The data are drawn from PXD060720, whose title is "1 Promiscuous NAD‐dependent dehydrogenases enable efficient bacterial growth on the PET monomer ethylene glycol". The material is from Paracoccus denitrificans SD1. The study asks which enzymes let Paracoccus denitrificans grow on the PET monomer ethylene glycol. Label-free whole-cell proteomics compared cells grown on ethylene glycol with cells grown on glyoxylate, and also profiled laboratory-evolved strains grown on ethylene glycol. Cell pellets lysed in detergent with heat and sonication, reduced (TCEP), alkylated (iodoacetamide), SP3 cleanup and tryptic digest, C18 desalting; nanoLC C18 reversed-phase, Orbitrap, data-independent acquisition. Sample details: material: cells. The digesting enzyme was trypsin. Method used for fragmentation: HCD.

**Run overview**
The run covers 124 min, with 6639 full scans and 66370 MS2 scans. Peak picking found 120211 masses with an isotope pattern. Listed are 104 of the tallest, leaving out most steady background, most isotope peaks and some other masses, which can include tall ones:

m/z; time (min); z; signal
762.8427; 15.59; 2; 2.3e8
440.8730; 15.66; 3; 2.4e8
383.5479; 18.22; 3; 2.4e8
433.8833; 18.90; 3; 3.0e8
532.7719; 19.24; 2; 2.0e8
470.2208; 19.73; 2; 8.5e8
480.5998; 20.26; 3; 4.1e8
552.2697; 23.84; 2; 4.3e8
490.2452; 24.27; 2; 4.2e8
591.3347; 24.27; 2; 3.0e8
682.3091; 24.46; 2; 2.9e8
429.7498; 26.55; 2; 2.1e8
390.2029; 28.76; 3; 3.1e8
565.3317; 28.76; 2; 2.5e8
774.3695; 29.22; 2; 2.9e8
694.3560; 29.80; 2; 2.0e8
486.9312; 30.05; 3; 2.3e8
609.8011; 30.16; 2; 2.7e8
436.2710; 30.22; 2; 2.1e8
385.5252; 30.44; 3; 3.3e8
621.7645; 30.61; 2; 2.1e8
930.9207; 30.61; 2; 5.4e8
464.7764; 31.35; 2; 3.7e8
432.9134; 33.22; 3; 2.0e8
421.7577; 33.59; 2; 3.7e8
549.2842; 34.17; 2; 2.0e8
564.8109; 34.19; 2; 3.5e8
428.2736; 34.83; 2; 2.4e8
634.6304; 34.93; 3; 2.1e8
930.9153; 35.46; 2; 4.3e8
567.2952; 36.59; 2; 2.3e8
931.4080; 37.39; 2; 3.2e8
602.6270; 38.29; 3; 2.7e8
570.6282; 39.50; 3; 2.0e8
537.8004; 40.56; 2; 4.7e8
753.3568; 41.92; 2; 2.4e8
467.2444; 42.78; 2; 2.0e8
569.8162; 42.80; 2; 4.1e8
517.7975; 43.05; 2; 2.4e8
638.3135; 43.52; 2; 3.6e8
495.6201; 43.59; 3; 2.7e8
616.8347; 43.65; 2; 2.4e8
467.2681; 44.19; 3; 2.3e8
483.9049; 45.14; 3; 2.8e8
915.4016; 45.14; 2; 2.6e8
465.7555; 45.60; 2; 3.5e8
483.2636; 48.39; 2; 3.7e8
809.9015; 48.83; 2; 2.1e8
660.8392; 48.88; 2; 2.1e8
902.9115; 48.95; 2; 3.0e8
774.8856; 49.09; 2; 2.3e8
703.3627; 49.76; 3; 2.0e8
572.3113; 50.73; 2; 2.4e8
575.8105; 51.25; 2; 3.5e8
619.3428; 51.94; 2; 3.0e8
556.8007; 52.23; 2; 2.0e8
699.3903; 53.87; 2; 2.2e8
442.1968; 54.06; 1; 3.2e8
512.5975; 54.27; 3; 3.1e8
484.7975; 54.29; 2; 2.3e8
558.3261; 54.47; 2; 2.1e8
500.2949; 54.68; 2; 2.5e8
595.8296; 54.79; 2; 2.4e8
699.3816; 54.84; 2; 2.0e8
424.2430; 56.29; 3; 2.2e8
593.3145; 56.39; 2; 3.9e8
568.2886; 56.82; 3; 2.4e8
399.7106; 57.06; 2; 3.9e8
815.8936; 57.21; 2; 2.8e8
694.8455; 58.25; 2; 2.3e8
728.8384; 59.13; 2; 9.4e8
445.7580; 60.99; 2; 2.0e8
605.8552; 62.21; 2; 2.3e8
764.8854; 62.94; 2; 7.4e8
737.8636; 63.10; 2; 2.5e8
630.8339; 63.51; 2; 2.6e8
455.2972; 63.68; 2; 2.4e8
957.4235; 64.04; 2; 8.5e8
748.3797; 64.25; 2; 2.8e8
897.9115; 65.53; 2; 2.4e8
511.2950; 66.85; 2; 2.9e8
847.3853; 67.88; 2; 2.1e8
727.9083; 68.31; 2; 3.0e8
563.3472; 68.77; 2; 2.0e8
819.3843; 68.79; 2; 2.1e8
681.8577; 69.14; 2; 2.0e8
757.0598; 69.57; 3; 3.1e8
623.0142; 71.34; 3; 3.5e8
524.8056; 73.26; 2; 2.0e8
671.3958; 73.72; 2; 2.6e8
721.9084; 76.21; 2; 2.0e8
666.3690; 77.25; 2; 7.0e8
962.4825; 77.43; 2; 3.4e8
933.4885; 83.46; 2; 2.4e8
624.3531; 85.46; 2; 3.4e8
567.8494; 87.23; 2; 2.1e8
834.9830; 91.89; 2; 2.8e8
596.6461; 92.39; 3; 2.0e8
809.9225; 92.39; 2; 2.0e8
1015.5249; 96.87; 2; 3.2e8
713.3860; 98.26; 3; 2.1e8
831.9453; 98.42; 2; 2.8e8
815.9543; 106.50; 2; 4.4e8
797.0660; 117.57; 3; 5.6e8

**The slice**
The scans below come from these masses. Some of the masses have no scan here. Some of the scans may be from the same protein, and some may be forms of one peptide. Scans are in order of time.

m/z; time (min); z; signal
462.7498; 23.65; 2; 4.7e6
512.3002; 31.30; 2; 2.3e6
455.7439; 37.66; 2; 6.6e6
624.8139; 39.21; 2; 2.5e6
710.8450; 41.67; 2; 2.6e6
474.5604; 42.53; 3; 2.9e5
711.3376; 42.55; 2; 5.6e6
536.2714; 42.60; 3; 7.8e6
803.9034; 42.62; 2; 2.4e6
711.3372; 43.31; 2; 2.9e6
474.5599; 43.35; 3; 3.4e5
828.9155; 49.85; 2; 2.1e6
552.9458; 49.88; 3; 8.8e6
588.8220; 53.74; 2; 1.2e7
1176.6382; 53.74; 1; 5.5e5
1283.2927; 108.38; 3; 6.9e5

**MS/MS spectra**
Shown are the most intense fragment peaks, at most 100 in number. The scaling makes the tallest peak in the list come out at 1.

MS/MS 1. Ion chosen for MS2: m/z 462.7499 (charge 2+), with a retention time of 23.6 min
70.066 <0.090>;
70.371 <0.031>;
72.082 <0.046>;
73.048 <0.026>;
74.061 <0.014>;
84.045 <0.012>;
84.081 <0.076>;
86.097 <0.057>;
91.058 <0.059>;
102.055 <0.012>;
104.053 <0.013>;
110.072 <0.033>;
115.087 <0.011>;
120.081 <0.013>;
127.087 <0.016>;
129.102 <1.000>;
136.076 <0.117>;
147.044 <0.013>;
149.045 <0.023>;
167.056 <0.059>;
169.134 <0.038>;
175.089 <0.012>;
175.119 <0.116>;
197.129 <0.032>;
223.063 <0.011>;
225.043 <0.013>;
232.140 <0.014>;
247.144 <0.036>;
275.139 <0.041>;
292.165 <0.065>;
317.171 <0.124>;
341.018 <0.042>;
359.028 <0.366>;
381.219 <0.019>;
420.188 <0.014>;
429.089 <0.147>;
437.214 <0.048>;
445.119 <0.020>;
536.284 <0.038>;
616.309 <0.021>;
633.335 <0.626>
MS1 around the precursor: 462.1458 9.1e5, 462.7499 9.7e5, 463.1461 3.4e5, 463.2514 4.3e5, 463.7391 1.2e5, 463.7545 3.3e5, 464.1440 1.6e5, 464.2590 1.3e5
Peak identities:
y1 +R 175.119
y3 +FD 437.214
y4 +V 536.284
y5 +P 633.335
y5++ 317.171
y6++ +K 381.219
b2 +YK 292.165
y3-NH3 420.188
y5-NH3 616.309
b2-NH3 275.139
immonium P 70.066
immonium V 72.082
immonium K-NH3 84.081
immonium F 120.081
immonium Y 136.076
ID: YKPVFDR
Certainty: almost certain

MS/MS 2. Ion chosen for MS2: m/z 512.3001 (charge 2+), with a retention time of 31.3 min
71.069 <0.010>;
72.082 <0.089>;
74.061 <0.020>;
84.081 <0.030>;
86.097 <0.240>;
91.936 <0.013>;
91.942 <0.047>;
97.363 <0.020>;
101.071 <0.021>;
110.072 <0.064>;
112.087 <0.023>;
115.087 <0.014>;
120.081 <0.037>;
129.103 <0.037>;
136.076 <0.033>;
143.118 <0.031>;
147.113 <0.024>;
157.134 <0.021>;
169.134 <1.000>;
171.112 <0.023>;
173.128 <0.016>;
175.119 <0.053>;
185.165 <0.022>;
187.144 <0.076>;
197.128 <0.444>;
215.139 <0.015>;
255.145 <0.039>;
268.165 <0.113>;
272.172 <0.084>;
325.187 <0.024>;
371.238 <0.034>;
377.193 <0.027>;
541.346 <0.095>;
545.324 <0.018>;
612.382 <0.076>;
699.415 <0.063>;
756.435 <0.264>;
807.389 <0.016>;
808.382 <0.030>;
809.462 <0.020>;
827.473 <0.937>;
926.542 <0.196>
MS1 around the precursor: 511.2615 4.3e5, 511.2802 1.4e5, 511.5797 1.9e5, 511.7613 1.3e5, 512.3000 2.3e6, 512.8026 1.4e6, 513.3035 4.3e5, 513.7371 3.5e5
Peak identities:
y1 +R 175.119
y2 +P 272.172
y3 +V 371.238
y5 +GL 541.346
y6 +A 612.382
y7 +S 699.415
y8 +G 756.435
y9 +A 827.473
y10 +V 926.542
b2 +PV 197.128
b3 +A 268.165
b4 +G 325.187
y2-NH3 255.145
y9-H2O 809.462
a2 169.134
internal VA-CO 143.118
internal VA 171.112
immonium V 72.082
immonium L/I 86.097
immonium R-NH3 112.087
ID: PVAGSAGLVPR
Certainty: highly likely

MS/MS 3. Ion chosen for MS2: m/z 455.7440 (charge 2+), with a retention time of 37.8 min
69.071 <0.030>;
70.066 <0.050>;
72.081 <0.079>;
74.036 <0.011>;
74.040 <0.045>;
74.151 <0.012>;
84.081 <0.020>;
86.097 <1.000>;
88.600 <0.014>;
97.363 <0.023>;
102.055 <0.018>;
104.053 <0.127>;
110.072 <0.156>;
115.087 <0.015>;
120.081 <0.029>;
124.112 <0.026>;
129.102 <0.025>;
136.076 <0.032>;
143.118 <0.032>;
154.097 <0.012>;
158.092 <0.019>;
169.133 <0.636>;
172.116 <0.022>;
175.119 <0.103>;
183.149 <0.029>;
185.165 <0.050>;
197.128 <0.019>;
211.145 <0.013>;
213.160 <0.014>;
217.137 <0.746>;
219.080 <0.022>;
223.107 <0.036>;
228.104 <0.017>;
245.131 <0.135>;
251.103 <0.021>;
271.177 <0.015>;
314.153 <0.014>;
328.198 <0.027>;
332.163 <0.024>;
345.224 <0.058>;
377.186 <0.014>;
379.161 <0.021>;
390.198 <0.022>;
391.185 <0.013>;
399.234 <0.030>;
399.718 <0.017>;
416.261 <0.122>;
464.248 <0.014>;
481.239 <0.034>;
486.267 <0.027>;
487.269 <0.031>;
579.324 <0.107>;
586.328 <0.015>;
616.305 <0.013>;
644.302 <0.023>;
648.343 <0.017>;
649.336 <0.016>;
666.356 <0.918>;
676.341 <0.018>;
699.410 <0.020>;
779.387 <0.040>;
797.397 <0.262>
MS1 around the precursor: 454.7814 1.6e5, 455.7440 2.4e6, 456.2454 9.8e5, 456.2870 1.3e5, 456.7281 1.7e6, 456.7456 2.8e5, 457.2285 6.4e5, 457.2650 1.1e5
Peak identities:
y1 +R 175.119
y3 +GL 345.224
y4 +A 416.261
y5 +Y 579.324
y6 +S 666.356
y7 +M 797.397
b2 +IM 245.131
b3 +S 332.163
y1-NH3 158.092
y2-NH3 271.177
y3-NH3 328.198
y4-NH3 399.234
y6-H2O 648.343
y6-NH3 649.336
y7-H2O 779.387
y7-H2O++ 390.198
b3-H2O 314.153
a2 217.137
internal MS 219.080
internal SY-CO 223.107
internal SY 251.103
internal SYAG 379.161
immonium L/I 86.097
immonium M 104.053
immonium Y 136.076
ID: IMSYAGLR
Certainty: almost certain

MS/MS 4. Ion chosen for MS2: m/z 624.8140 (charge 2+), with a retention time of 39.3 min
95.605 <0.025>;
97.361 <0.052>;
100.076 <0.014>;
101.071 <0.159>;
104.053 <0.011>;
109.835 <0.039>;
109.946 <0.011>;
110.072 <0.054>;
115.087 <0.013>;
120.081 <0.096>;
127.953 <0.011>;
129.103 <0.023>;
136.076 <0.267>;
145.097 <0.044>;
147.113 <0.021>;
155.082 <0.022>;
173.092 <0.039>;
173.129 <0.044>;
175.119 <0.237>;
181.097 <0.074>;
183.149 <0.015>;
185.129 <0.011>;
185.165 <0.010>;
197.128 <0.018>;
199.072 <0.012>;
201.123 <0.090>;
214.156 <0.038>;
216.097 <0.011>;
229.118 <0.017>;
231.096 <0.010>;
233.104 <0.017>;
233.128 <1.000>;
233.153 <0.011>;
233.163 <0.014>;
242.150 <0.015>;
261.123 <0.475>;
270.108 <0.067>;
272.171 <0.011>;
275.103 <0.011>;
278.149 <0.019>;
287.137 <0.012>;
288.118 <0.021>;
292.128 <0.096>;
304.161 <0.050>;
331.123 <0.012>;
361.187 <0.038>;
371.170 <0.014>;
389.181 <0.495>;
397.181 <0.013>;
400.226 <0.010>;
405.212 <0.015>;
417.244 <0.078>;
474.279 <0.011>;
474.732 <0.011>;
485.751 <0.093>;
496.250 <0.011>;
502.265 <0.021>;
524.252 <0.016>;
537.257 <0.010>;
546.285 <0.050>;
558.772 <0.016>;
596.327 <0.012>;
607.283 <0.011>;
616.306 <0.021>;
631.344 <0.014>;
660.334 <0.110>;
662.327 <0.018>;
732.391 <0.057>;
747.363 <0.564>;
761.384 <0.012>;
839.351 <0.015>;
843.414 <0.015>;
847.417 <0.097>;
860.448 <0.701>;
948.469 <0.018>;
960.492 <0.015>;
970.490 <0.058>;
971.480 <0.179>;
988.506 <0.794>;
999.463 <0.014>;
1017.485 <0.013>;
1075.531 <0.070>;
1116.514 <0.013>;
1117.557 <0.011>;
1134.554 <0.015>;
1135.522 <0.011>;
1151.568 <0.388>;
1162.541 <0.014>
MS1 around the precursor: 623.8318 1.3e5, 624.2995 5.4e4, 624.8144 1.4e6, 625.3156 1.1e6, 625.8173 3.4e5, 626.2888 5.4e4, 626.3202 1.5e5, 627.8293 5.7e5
Peak identities:
y1 +R 175.119
y2 +E 304.161
y3 +L 417.244
y4 +E 546.285
y5 +N 660.334
y6 +S 747.363
y7 +L 860.448
y8 +Q 988.506
y9 +Y 1151.568
b2 +PY 261.123
b3 +Q 389.181
b4 +L 502.265
y2-NH3 287.137
y7-NH3 843.414
y8-H2O 970.490
y8-NH3 971.480
y8-H2O++ 485.751
b3-H2O 371.170
a2 233.128
a3 361.187
parent-NH3++ 616.306
internal LS-CO 173.129
internal LS 201.123
internal QL-CO 214.156
internal QL 242.150
internal YQ 292.128
internal SNE 331.123
internal YQL 405.212
immonium Q 101.071
immonium Y 136.076
ID: PYQLSNELER
Certainty: almost certain

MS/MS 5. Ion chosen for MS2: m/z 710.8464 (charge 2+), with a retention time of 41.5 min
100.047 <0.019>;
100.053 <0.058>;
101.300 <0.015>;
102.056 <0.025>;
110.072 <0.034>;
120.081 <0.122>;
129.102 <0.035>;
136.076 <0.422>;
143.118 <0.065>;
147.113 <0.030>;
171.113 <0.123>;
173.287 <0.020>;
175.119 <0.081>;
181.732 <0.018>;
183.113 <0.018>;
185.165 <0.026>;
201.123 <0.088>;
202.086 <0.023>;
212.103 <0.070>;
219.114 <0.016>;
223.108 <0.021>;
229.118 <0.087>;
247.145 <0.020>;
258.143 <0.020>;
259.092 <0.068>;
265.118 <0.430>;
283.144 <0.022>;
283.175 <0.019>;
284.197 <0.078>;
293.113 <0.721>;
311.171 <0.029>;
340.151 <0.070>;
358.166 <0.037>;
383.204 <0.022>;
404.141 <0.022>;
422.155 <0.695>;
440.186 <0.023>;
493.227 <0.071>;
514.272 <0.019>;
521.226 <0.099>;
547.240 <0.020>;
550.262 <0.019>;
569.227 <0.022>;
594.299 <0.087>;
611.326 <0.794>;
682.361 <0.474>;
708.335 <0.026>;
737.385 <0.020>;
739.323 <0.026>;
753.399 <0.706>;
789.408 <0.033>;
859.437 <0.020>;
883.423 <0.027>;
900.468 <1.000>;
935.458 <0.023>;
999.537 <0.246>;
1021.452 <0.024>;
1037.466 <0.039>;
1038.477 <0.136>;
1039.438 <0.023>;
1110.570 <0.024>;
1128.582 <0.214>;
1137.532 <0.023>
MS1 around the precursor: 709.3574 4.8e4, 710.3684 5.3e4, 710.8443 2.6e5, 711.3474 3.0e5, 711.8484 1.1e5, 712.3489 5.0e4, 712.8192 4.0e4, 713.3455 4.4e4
Peak identities:
y1 +R 175.119
y5 514.272
y6 +P 611.326
y7 +A 682.361
y8 +A 753.399
y9 +F 900.468
y10 +V 999.537
y11 +E 1128.582
b2 +YE 293.113
b3 +E 422.155
b4 +V 521.226
b6 +FA 739.323
b9 +APN 1021.452
y4-NH3 383.204
y6-NH3 594.299
y11-H2O 1110.570
b3-H2O 404.141
a2 265.118
a4 493.227
internal EV-CO 201.123
internal PN 212.103
internal FA 219.114
internal EV 229.118
internal VF 247.145
internal EE 259.092
immonium E 102.056
immonium F 120.081
immonium Y 136.076
ID: YEEVFAAPNGPAR
Certainty: almost certain

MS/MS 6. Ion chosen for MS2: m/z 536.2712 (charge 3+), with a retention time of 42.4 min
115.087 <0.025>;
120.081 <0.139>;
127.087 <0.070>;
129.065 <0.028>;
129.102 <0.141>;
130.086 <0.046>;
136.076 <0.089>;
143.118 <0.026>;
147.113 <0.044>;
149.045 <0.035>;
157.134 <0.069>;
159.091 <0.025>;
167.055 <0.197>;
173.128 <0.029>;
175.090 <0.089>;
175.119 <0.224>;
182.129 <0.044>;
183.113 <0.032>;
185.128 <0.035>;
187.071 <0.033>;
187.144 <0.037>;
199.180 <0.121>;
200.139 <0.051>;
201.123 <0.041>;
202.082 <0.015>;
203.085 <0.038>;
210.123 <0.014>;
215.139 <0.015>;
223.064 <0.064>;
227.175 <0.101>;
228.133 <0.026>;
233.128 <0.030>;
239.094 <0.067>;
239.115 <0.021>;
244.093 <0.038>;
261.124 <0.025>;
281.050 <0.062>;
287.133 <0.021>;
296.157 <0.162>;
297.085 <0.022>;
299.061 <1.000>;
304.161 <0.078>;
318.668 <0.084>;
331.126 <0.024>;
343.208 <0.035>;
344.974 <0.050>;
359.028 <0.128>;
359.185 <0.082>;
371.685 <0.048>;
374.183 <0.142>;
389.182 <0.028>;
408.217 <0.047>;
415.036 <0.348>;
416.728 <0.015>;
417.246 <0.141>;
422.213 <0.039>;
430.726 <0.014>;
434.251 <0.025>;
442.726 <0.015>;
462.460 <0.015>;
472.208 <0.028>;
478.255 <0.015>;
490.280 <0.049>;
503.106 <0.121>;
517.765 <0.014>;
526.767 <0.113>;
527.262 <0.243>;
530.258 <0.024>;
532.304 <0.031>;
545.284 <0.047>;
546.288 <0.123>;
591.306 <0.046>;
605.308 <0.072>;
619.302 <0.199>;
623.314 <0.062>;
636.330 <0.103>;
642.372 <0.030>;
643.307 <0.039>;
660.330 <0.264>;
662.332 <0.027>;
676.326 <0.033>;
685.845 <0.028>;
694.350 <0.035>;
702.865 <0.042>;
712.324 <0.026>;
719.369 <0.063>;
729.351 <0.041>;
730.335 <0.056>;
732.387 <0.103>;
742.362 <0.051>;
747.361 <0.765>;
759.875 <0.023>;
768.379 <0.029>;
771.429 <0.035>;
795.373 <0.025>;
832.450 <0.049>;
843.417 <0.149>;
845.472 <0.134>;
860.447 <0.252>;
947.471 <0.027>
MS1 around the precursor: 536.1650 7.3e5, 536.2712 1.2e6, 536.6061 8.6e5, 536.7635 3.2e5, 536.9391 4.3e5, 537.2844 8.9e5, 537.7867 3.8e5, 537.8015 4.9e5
Compared with scan 4, this peptide measures about 358.18 Da heavier. Shared peaks include scan 4's y1, y2, y3, y4 and y5. Shifted by that mass: scan 4's b2 to 619.302 (b5 here), b3 to 747.361 (b6 here), b4 to 860.447 (b7 here).
Peak identities:
y1 +R 175.119
y2 +E 304.161
y3 +L 417.246
y4 +E 546.288
y5 +N 660.330
y11++ 702.865
y12++ +M 768.379
b2 +AM 203.085
b3 +R 359.185
b5 +PY 619.302
b6 +Q 747.361
b6++ 374.183
b7 +L 860.447
b7++ 430.726
b8 +S 947.471
y2-NH3 287.133
y5-NH3 643.307
y11-NH3++ 694.350
y12-NH3++ 759.875
b6-H2O 729.351
b6-NH3 730.335
b7-NH3 843.417
b7-NH3++ 422.213
a2 175.090
a5 591.306
a6 719.369
a7 832.450
internal SNE 331.126
internal PYQ 389.182
internal RPYQ 545.284
immonium Y 136.076
ID: AMRPYQLSNELER
Certainty: almost certain

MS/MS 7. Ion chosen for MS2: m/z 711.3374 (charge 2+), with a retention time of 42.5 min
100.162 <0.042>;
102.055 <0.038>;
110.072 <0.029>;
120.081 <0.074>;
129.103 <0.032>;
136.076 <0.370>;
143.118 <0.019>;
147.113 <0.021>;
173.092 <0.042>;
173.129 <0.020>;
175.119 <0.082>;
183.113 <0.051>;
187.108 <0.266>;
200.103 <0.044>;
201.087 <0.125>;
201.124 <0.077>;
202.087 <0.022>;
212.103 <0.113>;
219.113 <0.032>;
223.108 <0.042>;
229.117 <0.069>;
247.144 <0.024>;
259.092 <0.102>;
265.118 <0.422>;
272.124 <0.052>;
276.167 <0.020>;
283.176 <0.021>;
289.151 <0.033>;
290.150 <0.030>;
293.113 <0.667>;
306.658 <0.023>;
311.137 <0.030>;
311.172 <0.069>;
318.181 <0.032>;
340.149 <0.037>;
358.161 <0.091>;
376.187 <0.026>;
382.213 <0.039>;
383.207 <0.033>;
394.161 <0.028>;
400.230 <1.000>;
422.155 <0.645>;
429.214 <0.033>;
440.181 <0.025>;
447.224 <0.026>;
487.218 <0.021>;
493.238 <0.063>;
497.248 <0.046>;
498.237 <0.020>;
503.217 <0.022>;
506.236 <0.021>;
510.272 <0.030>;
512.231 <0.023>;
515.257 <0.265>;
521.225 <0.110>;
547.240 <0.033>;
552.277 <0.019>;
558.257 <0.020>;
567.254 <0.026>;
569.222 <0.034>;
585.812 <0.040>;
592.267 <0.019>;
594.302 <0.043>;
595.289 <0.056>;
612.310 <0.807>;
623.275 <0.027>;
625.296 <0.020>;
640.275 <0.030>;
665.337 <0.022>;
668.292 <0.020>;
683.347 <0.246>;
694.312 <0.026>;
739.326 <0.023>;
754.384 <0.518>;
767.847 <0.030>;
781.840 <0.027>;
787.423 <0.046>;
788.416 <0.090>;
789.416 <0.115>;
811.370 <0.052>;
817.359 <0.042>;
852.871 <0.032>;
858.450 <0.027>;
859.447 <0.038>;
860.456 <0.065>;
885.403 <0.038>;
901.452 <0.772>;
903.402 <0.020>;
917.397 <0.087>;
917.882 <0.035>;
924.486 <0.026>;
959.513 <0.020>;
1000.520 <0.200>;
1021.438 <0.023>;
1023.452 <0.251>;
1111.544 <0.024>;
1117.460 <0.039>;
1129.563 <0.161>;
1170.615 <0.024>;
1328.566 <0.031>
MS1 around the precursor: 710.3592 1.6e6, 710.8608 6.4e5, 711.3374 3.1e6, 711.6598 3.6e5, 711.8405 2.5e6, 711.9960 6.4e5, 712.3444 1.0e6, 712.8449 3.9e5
Compared with scan 5, this peptide measures about 0.98 Da heavier. Recurring here: that scan's b2, b3, b4, b6 and y1. Shifted by that mass: scan 5's y5 to 515.257, y6 to 612.310, y7 to 683.347, y8 to 754.384, y9 to 901.452.
Peak identities:
y1 +R 175.119
y4 +GPA 400.230
y5 +N[Deamidated] 515.257
y6 +P 612.310
y6++ 306.658
y7 +A 683.347
y8 +A 754.384
y9 +F 901.452
y10 +V 1000.520
y11 +E 1129.563
b2 +YE 293.113
b3 +E 422.155
b4 +V 521.225
b5 +F 668.292
b6 +A 739.326
y4-NH3 383.207
y11-H2O 1111.544
b4-H2O 503.217
a2 265.118
a3 394.161
internal EV-CO 201.124
internal FA 219.113
internal EV 229.117
internal VF 247.144
internal EE 259.092
internal FAA 290.150
internal VFA 318.181
internal EEV-H2O 340.149
internal EEV 358.161
internal EVF 376.187
internal EVFA 447.224
immonium E 102.055
immonium F 120.081
immonium Y 136.076
ID: YEEVFAAPN[Deamidated]GPAR
Certainty: almost certain

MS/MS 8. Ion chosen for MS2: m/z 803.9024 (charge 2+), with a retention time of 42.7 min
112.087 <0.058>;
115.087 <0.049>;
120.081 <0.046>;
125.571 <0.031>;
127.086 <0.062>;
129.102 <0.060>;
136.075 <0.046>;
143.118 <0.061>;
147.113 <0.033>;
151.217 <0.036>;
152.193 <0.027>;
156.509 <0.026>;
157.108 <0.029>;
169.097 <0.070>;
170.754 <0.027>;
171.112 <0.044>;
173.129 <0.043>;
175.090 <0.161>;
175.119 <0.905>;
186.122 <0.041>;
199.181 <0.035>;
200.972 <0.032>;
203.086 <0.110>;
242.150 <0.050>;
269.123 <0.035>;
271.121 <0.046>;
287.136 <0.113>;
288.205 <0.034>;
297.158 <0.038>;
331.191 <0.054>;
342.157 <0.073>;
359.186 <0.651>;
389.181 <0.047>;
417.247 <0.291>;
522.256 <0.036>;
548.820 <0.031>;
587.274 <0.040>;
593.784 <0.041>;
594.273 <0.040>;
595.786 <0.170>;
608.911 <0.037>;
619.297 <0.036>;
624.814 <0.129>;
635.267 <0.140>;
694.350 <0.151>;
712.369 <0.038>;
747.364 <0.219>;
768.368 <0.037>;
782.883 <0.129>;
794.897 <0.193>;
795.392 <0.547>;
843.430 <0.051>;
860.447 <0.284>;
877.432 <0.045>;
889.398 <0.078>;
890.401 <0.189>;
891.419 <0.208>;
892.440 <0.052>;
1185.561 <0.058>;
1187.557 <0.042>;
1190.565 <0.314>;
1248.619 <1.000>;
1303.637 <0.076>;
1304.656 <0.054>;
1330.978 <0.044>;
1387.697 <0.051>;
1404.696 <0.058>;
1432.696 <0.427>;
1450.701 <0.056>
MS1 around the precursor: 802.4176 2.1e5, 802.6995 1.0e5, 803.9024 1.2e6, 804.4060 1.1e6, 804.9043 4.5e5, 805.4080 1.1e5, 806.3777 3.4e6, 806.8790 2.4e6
The same neutral mass as scan 6, in a different charge state and at about the same time. Shared peaks include scan 6's b2, b3, b5, b6, b7, y1 and y3.
Peak identities:
y1 +R 175.119
y3 +LE 417.247
y10 1248.619
y10++ 624.814
b2 +AM 203.086
b3 +R 359.186
b5 +PY 619.297
b6 +Q 747.364
b7 +L 860.447
b10 +SNE 1190.565
b10++ 595.786
b11 +L 1303.637
b12 +E 1432.696
y1-H2O 157.108
y2-NH3 287.136
y11-NH3 1387.697
y11-NH3++ 694.350
b3-NH3 342.157
b7-NH3 843.430
b9-H2O++ 522.256
b10-NH3++ 587.274
a2 175.090
a3 331.191
a12 1404.696
parent-H2O++ 794.897
parent-NH3++ 795.392
internal QL 242.150
internal PYQ 389.181
immonium R-NH3 112.087
immonium Y 136.075
ID: AMRPYQLSNELER
Certainty: almost certain

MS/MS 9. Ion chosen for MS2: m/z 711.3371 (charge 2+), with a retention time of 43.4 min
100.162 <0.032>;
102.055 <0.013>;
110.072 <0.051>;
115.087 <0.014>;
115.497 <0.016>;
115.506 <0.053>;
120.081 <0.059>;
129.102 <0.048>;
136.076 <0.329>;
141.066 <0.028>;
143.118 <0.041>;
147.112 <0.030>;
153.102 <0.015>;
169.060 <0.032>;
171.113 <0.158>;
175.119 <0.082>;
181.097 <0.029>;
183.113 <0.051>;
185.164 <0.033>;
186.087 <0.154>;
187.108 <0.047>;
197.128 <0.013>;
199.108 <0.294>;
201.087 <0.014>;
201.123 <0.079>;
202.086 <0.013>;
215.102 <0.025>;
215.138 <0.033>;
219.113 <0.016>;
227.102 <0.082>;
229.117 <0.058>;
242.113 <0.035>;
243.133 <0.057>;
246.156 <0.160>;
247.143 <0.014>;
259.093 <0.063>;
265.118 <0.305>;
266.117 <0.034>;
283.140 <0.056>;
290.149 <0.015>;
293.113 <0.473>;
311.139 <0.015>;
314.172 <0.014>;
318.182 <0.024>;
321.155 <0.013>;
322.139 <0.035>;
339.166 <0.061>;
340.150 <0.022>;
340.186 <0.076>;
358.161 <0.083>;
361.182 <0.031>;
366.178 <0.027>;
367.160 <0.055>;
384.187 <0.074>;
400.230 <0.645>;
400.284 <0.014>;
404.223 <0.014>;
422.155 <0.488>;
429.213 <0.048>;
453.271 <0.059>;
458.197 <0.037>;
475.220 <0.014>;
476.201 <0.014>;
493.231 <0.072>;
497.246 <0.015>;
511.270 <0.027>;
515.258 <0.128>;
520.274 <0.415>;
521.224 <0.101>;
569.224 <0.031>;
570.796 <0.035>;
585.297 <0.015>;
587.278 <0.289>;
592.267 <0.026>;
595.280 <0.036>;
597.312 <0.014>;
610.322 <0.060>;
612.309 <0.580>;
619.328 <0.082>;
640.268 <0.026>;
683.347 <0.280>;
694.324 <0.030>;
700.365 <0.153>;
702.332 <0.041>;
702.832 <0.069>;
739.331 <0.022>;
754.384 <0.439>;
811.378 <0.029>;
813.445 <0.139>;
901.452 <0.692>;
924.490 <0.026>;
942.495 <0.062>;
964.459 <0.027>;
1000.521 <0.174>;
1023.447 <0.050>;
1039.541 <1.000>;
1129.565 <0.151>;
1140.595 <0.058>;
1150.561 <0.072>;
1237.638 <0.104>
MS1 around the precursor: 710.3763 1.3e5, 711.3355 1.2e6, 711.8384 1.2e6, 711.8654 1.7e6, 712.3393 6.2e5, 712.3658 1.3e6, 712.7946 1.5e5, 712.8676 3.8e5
The same precursor as scan 7. The peaks in common include that scan's y4, y5, y6, y7, y8, y9, y10 and y11.
Peak identities:
y1 +R 175.119
y2 +A 246.156
y4 +GP 400.230
y5 +N[Deamidated] 515.258
y6 +P 612.309
y7 +A 683.347
y8 +A 754.384
y9 +F 901.452
y10 +V 1000.521
y11 +E 1129.565
b2 +YE 293.113
b3 +E 422.155
b4 +V 521.224
b6 +FA 739.331
y6-NH3 595.280
a2 265.118
a4 493.231
parent-H2O++ 702.332
parent-NH3++ 702.832
internal EV-CO 201.123
internal FA 219.113
internal EV 229.117
internal VF 247.143
internal EE 259.093
internal FAA 290.149
internal VFA 318.182
internal EEV-H2O 340.150
internal EEV 358.161
internal PN[Deamidated]GP 367.160
immonium E 102.055
immonium F 120.081
immonium Y 136.076
ID: YEEVFAAPN[Deamidated]GPAR
Certainty: almost certain

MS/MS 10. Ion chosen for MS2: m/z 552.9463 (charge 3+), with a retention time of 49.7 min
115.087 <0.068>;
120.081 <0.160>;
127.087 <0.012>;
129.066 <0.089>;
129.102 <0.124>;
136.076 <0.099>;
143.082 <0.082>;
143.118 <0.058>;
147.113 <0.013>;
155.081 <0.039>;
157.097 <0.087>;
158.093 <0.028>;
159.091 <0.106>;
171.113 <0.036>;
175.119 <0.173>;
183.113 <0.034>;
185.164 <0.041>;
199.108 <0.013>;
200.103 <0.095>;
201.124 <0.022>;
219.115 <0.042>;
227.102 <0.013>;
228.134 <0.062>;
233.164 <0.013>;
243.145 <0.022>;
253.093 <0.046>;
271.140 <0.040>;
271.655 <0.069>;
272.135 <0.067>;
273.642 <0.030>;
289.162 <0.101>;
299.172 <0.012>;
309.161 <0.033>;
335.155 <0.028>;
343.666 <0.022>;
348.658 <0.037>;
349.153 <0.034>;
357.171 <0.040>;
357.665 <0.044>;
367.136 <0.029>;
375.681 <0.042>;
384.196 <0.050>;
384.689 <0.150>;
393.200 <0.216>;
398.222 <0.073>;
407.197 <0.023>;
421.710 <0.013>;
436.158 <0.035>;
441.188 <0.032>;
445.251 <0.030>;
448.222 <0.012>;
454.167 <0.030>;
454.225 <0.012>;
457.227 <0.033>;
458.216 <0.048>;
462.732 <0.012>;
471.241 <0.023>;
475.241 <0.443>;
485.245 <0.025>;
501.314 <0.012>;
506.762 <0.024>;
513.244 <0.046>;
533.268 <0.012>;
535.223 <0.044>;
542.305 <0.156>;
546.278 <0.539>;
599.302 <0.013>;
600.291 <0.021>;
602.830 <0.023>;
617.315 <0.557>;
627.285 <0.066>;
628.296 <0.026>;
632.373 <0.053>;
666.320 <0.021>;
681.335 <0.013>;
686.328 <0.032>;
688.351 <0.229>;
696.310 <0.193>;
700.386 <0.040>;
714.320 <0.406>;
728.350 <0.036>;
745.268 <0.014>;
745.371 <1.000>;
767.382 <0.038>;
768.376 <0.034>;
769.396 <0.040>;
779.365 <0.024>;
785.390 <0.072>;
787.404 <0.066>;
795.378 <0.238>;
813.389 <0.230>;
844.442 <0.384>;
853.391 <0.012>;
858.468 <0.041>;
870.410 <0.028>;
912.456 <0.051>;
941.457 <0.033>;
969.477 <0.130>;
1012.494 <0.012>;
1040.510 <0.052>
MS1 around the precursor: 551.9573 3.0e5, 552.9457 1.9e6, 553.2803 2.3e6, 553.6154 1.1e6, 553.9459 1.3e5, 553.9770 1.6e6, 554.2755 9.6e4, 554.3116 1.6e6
Peak identities:
y1 +R 175.119
y2 +N 289.162
y3 +W 475.241
y4 +A 546.278
y4++ 273.642
y5 +A 617.315
y5++ 309.161
y6 +A 688.351
y7 +G 745.371
y8 +V 844.442
b3 +FLH 398.222
b4 +D 513.244
b5 +N 627.285
b6 +S 714.320
b6++ 357.665
b7 +V 813.389
b7++ 407.197
b8 +V 912.456
b9 +G 969.477
b9++ 485.245
b10 +A 1040.510
y1-NH3 158.093
y2-NH3 272.135
y3-H2O 457.227
y3-NH3 458.216
y5-NH3 600.291
y7-NH3 728.350
b6-H2O 696.310
b6-H2O++ 348.658
b6-NH3++ 349.153
b7-H2O 795.378
b8-NH3++ 448.222
a2 233.164
a6 686.328
a7 785.390
internal AA-CO 115.087
internal GA 129.066
internal VG-CO 129.102
internal AA 143.082
internal VG 157.097
internal GAA 200.103
internal VGA 228.134
internal HD 253.093
internal GAAA 271.140
internal VGAA 299.172
internal HDN 367.136
internal HDNS 454.167
immonium F 120.081
immonium W 159.091
ID: FLHDNSVVGAAAWNR
Certainty: almost certain

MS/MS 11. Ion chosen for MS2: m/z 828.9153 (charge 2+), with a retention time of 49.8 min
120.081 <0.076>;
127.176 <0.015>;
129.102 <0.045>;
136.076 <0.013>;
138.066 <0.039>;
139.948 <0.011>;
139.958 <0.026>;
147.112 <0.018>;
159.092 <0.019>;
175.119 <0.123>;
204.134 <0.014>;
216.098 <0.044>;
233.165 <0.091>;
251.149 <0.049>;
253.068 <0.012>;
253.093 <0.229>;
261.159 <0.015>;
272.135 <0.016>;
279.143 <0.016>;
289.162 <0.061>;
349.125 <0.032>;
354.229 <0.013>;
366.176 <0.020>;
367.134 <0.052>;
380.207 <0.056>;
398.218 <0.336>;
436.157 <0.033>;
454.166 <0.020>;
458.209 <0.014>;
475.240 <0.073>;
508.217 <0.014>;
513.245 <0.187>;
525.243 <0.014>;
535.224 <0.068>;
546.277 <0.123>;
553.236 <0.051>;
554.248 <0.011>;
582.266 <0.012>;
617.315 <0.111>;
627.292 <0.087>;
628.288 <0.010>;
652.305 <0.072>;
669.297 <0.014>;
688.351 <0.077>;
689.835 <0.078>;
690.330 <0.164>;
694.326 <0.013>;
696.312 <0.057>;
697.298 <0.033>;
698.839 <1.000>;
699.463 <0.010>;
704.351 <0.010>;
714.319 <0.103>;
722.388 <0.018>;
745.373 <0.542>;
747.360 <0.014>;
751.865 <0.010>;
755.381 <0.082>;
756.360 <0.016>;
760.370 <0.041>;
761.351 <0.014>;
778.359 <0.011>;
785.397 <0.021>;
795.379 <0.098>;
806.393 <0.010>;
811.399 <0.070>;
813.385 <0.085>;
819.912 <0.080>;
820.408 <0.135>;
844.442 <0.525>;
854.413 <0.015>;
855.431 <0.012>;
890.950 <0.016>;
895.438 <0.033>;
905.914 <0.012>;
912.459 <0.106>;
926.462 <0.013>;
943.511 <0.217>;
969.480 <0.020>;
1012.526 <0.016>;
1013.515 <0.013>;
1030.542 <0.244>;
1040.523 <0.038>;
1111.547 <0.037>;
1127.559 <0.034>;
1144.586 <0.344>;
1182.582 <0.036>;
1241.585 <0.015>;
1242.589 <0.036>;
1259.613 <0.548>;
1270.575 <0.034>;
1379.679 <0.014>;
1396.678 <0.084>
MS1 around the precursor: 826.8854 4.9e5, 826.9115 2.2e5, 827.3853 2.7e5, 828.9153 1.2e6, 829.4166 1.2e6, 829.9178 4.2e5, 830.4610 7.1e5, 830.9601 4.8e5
The same neutral mass as scan 10, in a different charge state and at about the same time. Shared peaks include that scan's y1, y2, y3, y4, y5, y6, y7 and y8.
Peak identities:
y1 +R 175.119
y2 +N 289.162
y3 +W 475.240
y4 +A 546.277
y5 +A 617.315
y6 +A 688.351
y7 +G 745.373
y8 +V 844.442
y9 +V 943.511
y10 +S 1030.542
y11 +N 1144.586
y12 +D 1259.613
y13 +H 1396.678
y13++ 698.839
y14++ +L 755.381
b2 +FL 261.159
b3 +H 398.218
b4 +D 513.245
b5 +N 627.292
b6 +S 714.319
b7 +V 813.385
b8 +V 912.459
b9 +G 969.480
b10 +A 1040.523
b11 +A 1111.547
b12 +A 1182.582
y2-NH3 272.135
y10-H2O 1012.526
y10-NH3 1013.515
y11-NH3 1127.559
y12-NH3 1242.589
y13-H2O++ 689.835
y13-NH3++ 690.330
b3-H2O 380.207
b6-H2O 696.312
b6-NH3 697.298
b7-H2O 795.379
b8-NH3 895.438
a2 233.165
a7 785.397
parent-H2O++ 819.912
parent-NH3++ 820.408
internal LH 251.149
internal HD 253.093
internal LHD 366.176
internal HDN 367.134
internal HDNS 454.166
immonium F 120.081
immonium W 159.092
ID: FLHDNSVVGAAAWNR
Certainty: almost certain

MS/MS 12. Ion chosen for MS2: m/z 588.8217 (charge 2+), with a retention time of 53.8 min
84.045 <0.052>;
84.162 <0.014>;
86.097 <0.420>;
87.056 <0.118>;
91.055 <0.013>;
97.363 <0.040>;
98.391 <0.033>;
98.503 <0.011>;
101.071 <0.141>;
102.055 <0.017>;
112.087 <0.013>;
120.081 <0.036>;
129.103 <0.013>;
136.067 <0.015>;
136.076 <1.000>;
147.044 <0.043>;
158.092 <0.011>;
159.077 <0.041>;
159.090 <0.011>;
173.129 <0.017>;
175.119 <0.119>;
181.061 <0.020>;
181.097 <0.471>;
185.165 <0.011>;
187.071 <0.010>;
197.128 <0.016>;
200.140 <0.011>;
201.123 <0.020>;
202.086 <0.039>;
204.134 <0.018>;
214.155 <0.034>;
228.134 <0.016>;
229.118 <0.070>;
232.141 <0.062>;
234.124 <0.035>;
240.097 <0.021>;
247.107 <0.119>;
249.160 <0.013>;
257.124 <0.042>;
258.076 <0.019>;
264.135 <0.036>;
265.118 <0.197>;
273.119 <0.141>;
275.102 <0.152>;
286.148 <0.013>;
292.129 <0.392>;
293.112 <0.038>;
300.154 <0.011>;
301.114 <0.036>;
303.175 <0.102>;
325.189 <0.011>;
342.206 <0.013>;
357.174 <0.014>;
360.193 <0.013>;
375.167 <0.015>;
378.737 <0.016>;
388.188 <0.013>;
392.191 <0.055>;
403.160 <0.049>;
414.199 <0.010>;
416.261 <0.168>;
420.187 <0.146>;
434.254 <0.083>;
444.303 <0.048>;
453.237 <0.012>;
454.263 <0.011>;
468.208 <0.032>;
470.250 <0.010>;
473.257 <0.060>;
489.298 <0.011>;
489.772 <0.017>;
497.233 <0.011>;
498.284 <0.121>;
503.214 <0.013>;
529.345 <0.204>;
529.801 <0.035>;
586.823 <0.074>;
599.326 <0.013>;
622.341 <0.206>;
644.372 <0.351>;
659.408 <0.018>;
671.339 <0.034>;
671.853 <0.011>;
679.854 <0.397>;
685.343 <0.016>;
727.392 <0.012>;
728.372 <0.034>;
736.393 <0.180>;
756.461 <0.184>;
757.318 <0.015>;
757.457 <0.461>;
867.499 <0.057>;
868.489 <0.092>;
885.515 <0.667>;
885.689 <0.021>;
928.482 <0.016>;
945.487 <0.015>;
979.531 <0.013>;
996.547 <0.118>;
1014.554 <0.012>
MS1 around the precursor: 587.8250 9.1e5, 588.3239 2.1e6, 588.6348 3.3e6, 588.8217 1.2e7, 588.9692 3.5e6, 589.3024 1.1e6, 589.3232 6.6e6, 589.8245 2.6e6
Peak identities:
y1 +R 175.119
y2 +G 232.141
y3 +A 303.175
y4 +L 416.261
y5 +I 529.345
y6 +D 644.372
y7 +I 757.457
y8 +Q 885.515
b2 +YQ 292.129
b3 +Q 420.187
y1-NH3 158.092
y3-NH3 286.148
y8-H2O 867.499
y8-NH3 868.489
y8-H2O++ 434.254
y9-NH3 996.547
y9-H2O++ 498.284
b2-NH3 275.102
b3-NH3 403.160
b8-NH3 928.482
a2 264.135
a3 392.191
internal ID-CO 201.123
internal ID 229.118
internal QQ 257.124
internal QID 357.174
immonium Q-NH3 84.045
immonium L/I 86.097
immonium Q 101.071
immonium R-NH3 112.087
immonium Y 136.076
ID: YQQIDILAGR
Certainty: almost certain

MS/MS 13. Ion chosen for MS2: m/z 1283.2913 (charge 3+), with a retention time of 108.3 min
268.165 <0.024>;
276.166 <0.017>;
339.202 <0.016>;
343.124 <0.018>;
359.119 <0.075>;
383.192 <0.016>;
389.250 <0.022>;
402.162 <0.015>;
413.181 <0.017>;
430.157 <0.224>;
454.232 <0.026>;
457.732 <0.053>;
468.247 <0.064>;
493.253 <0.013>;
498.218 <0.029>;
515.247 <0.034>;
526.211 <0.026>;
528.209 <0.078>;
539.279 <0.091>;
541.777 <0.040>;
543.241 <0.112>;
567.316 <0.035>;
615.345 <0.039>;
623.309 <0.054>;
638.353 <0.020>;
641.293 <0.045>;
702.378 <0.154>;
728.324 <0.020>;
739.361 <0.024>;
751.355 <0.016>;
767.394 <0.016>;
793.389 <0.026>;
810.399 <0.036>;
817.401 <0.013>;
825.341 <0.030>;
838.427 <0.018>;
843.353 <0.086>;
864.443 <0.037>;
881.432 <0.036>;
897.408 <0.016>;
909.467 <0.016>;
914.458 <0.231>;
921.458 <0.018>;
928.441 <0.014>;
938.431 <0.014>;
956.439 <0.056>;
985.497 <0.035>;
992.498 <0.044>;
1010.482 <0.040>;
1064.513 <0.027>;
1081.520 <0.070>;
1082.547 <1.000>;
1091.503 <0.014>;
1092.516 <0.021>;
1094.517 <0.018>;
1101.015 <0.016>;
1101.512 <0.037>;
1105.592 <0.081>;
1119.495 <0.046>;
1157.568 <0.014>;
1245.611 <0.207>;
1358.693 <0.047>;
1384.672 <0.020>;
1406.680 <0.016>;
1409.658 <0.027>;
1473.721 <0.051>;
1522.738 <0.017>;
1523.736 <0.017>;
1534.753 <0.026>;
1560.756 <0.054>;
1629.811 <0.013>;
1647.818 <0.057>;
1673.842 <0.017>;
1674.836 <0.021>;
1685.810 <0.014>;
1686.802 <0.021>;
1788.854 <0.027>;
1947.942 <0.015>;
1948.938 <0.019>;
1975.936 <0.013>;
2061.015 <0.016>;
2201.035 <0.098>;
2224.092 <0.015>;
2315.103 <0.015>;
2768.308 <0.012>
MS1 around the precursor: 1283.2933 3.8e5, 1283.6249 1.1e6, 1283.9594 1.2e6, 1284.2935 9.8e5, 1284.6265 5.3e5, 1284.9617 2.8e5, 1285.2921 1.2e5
Peak identities:
y2 +TR 276.166
y3 +L 389.250
y5 +PE 615.345
y6 +S 702.378
y7 +D 817.401
y8 +P 914.458
y8++ 457.732
y9 +A 985.497
y9++ 493.253
y10 +P 1082.547
y10++ 541.777
y11 +Y 1245.611
y11++ 623.309
y12 +L 1358.693
y13 +D 1473.721
y14 +S 1560.756
y15 +L 1673.842
y16 +D 1788.854
y19 +PEW 2201.035
y19++ 1101.015
y20++ +L 1157.568
b3 +DEN 359.119
b4 +A 430.157
b5 +L 543.241
b7 +PV 739.361
b8 +A 810.399
b9 +A 881.432
b10 +E 1010.482
b11 +A 1081.520
b14 +PDL 1406.680
b16 +GA 1534.753
b17 +L 1647.818
y19-NH3++ 1092.516
b5-NH3 526.211
b17-H2O 1629.811
a4 402.162
a5 515.247
internal PVA 268.165
internal PVAA 339.202
internal PDLG 383.192
internal PEW 413.181
internal PDLGA 454.232
internal PVAAE 468.247
internal PEWD 528.209
internal PVAAEA 539.279
internal PDLGAL 567.316
internal PEWDL 641.293
internal PEWDLS 728.324
y19++ 13C 1101.512
y15 13C 1674.836
ID: DENALPVAAEAPDLGALPEWDLSDLYPAPDSPELTR
Certainty: almost certain

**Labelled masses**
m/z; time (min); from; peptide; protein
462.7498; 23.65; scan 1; YKPVFDR; Oligoendopeptidase, pepF/M3 family (A1B335)
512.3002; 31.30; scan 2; PVAGSAGLVPR; -
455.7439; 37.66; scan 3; IMSYAGLR; Oligoendopeptidase, pepF/M3 family (A1B335)
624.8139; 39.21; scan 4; PYQLSNELER; Oligoendopeptidase, pepF/M3 family (A1B335)
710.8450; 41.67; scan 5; YEEVFAAPNGPAR; Oligoendopeptidase, pepF/M3 family (A1B335)
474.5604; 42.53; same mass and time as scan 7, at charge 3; YEEVFAAPN[Deamidated]GPAR; Oligoendopeptidase, pepF/M3 family (A1B335)
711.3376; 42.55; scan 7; YEEVFAAPN[Deamidated]GPAR; Oligoendopeptidase, pepF/M3 family (A1B335)
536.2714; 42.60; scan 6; AMRPYQLSNELER; Oligoendopeptidase, pepF/M3 family (A1B335)
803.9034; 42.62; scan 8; AMRPYQLSNELER; Oligoendopeptidase, pepF/M3 family (A1B335)
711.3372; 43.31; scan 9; YEEVFAAPN[Deamidated]GPAR; Oligoendopeptidase, pepF/M3 family (A1B335)
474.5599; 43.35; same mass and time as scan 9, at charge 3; YEEVFAAPN[Deamidated]GPAR; Oligoendopeptidase, pepF/M3 family (A1B335)
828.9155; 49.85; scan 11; FLHDNSVVGAAAWNR; Oligoendopeptidase, pepF/M3 family (A1B335)
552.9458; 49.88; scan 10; FLHDNSVVGAAAWNR; Oligoendopeptidase, pepF/M3 family (A1B335)
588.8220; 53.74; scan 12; YQQIDILAGR; Oligoendopeptidase, pepF/M3 family (A1B335)
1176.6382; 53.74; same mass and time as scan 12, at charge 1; YQQIDILAGR; Oligoendopeptidase, pepF/M3 family (A1B335)
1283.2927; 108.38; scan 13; DENALPVAAEAPDLGALPEWDLSDLYPAPDSPELTR; Oligoendopeptidase, pepF/M3 family (A1B335)

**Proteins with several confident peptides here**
- Scans 1, 3, 4, 5, 6, 7, 8, 9, 10, 11, 12 and 13: 8 peptides of Oligoendopeptidase, pepF/M3 family (Pden_1832, A1B335). These scans cover residues 20-55, 90-107, 150-169 and 172-199 of its 620 residues.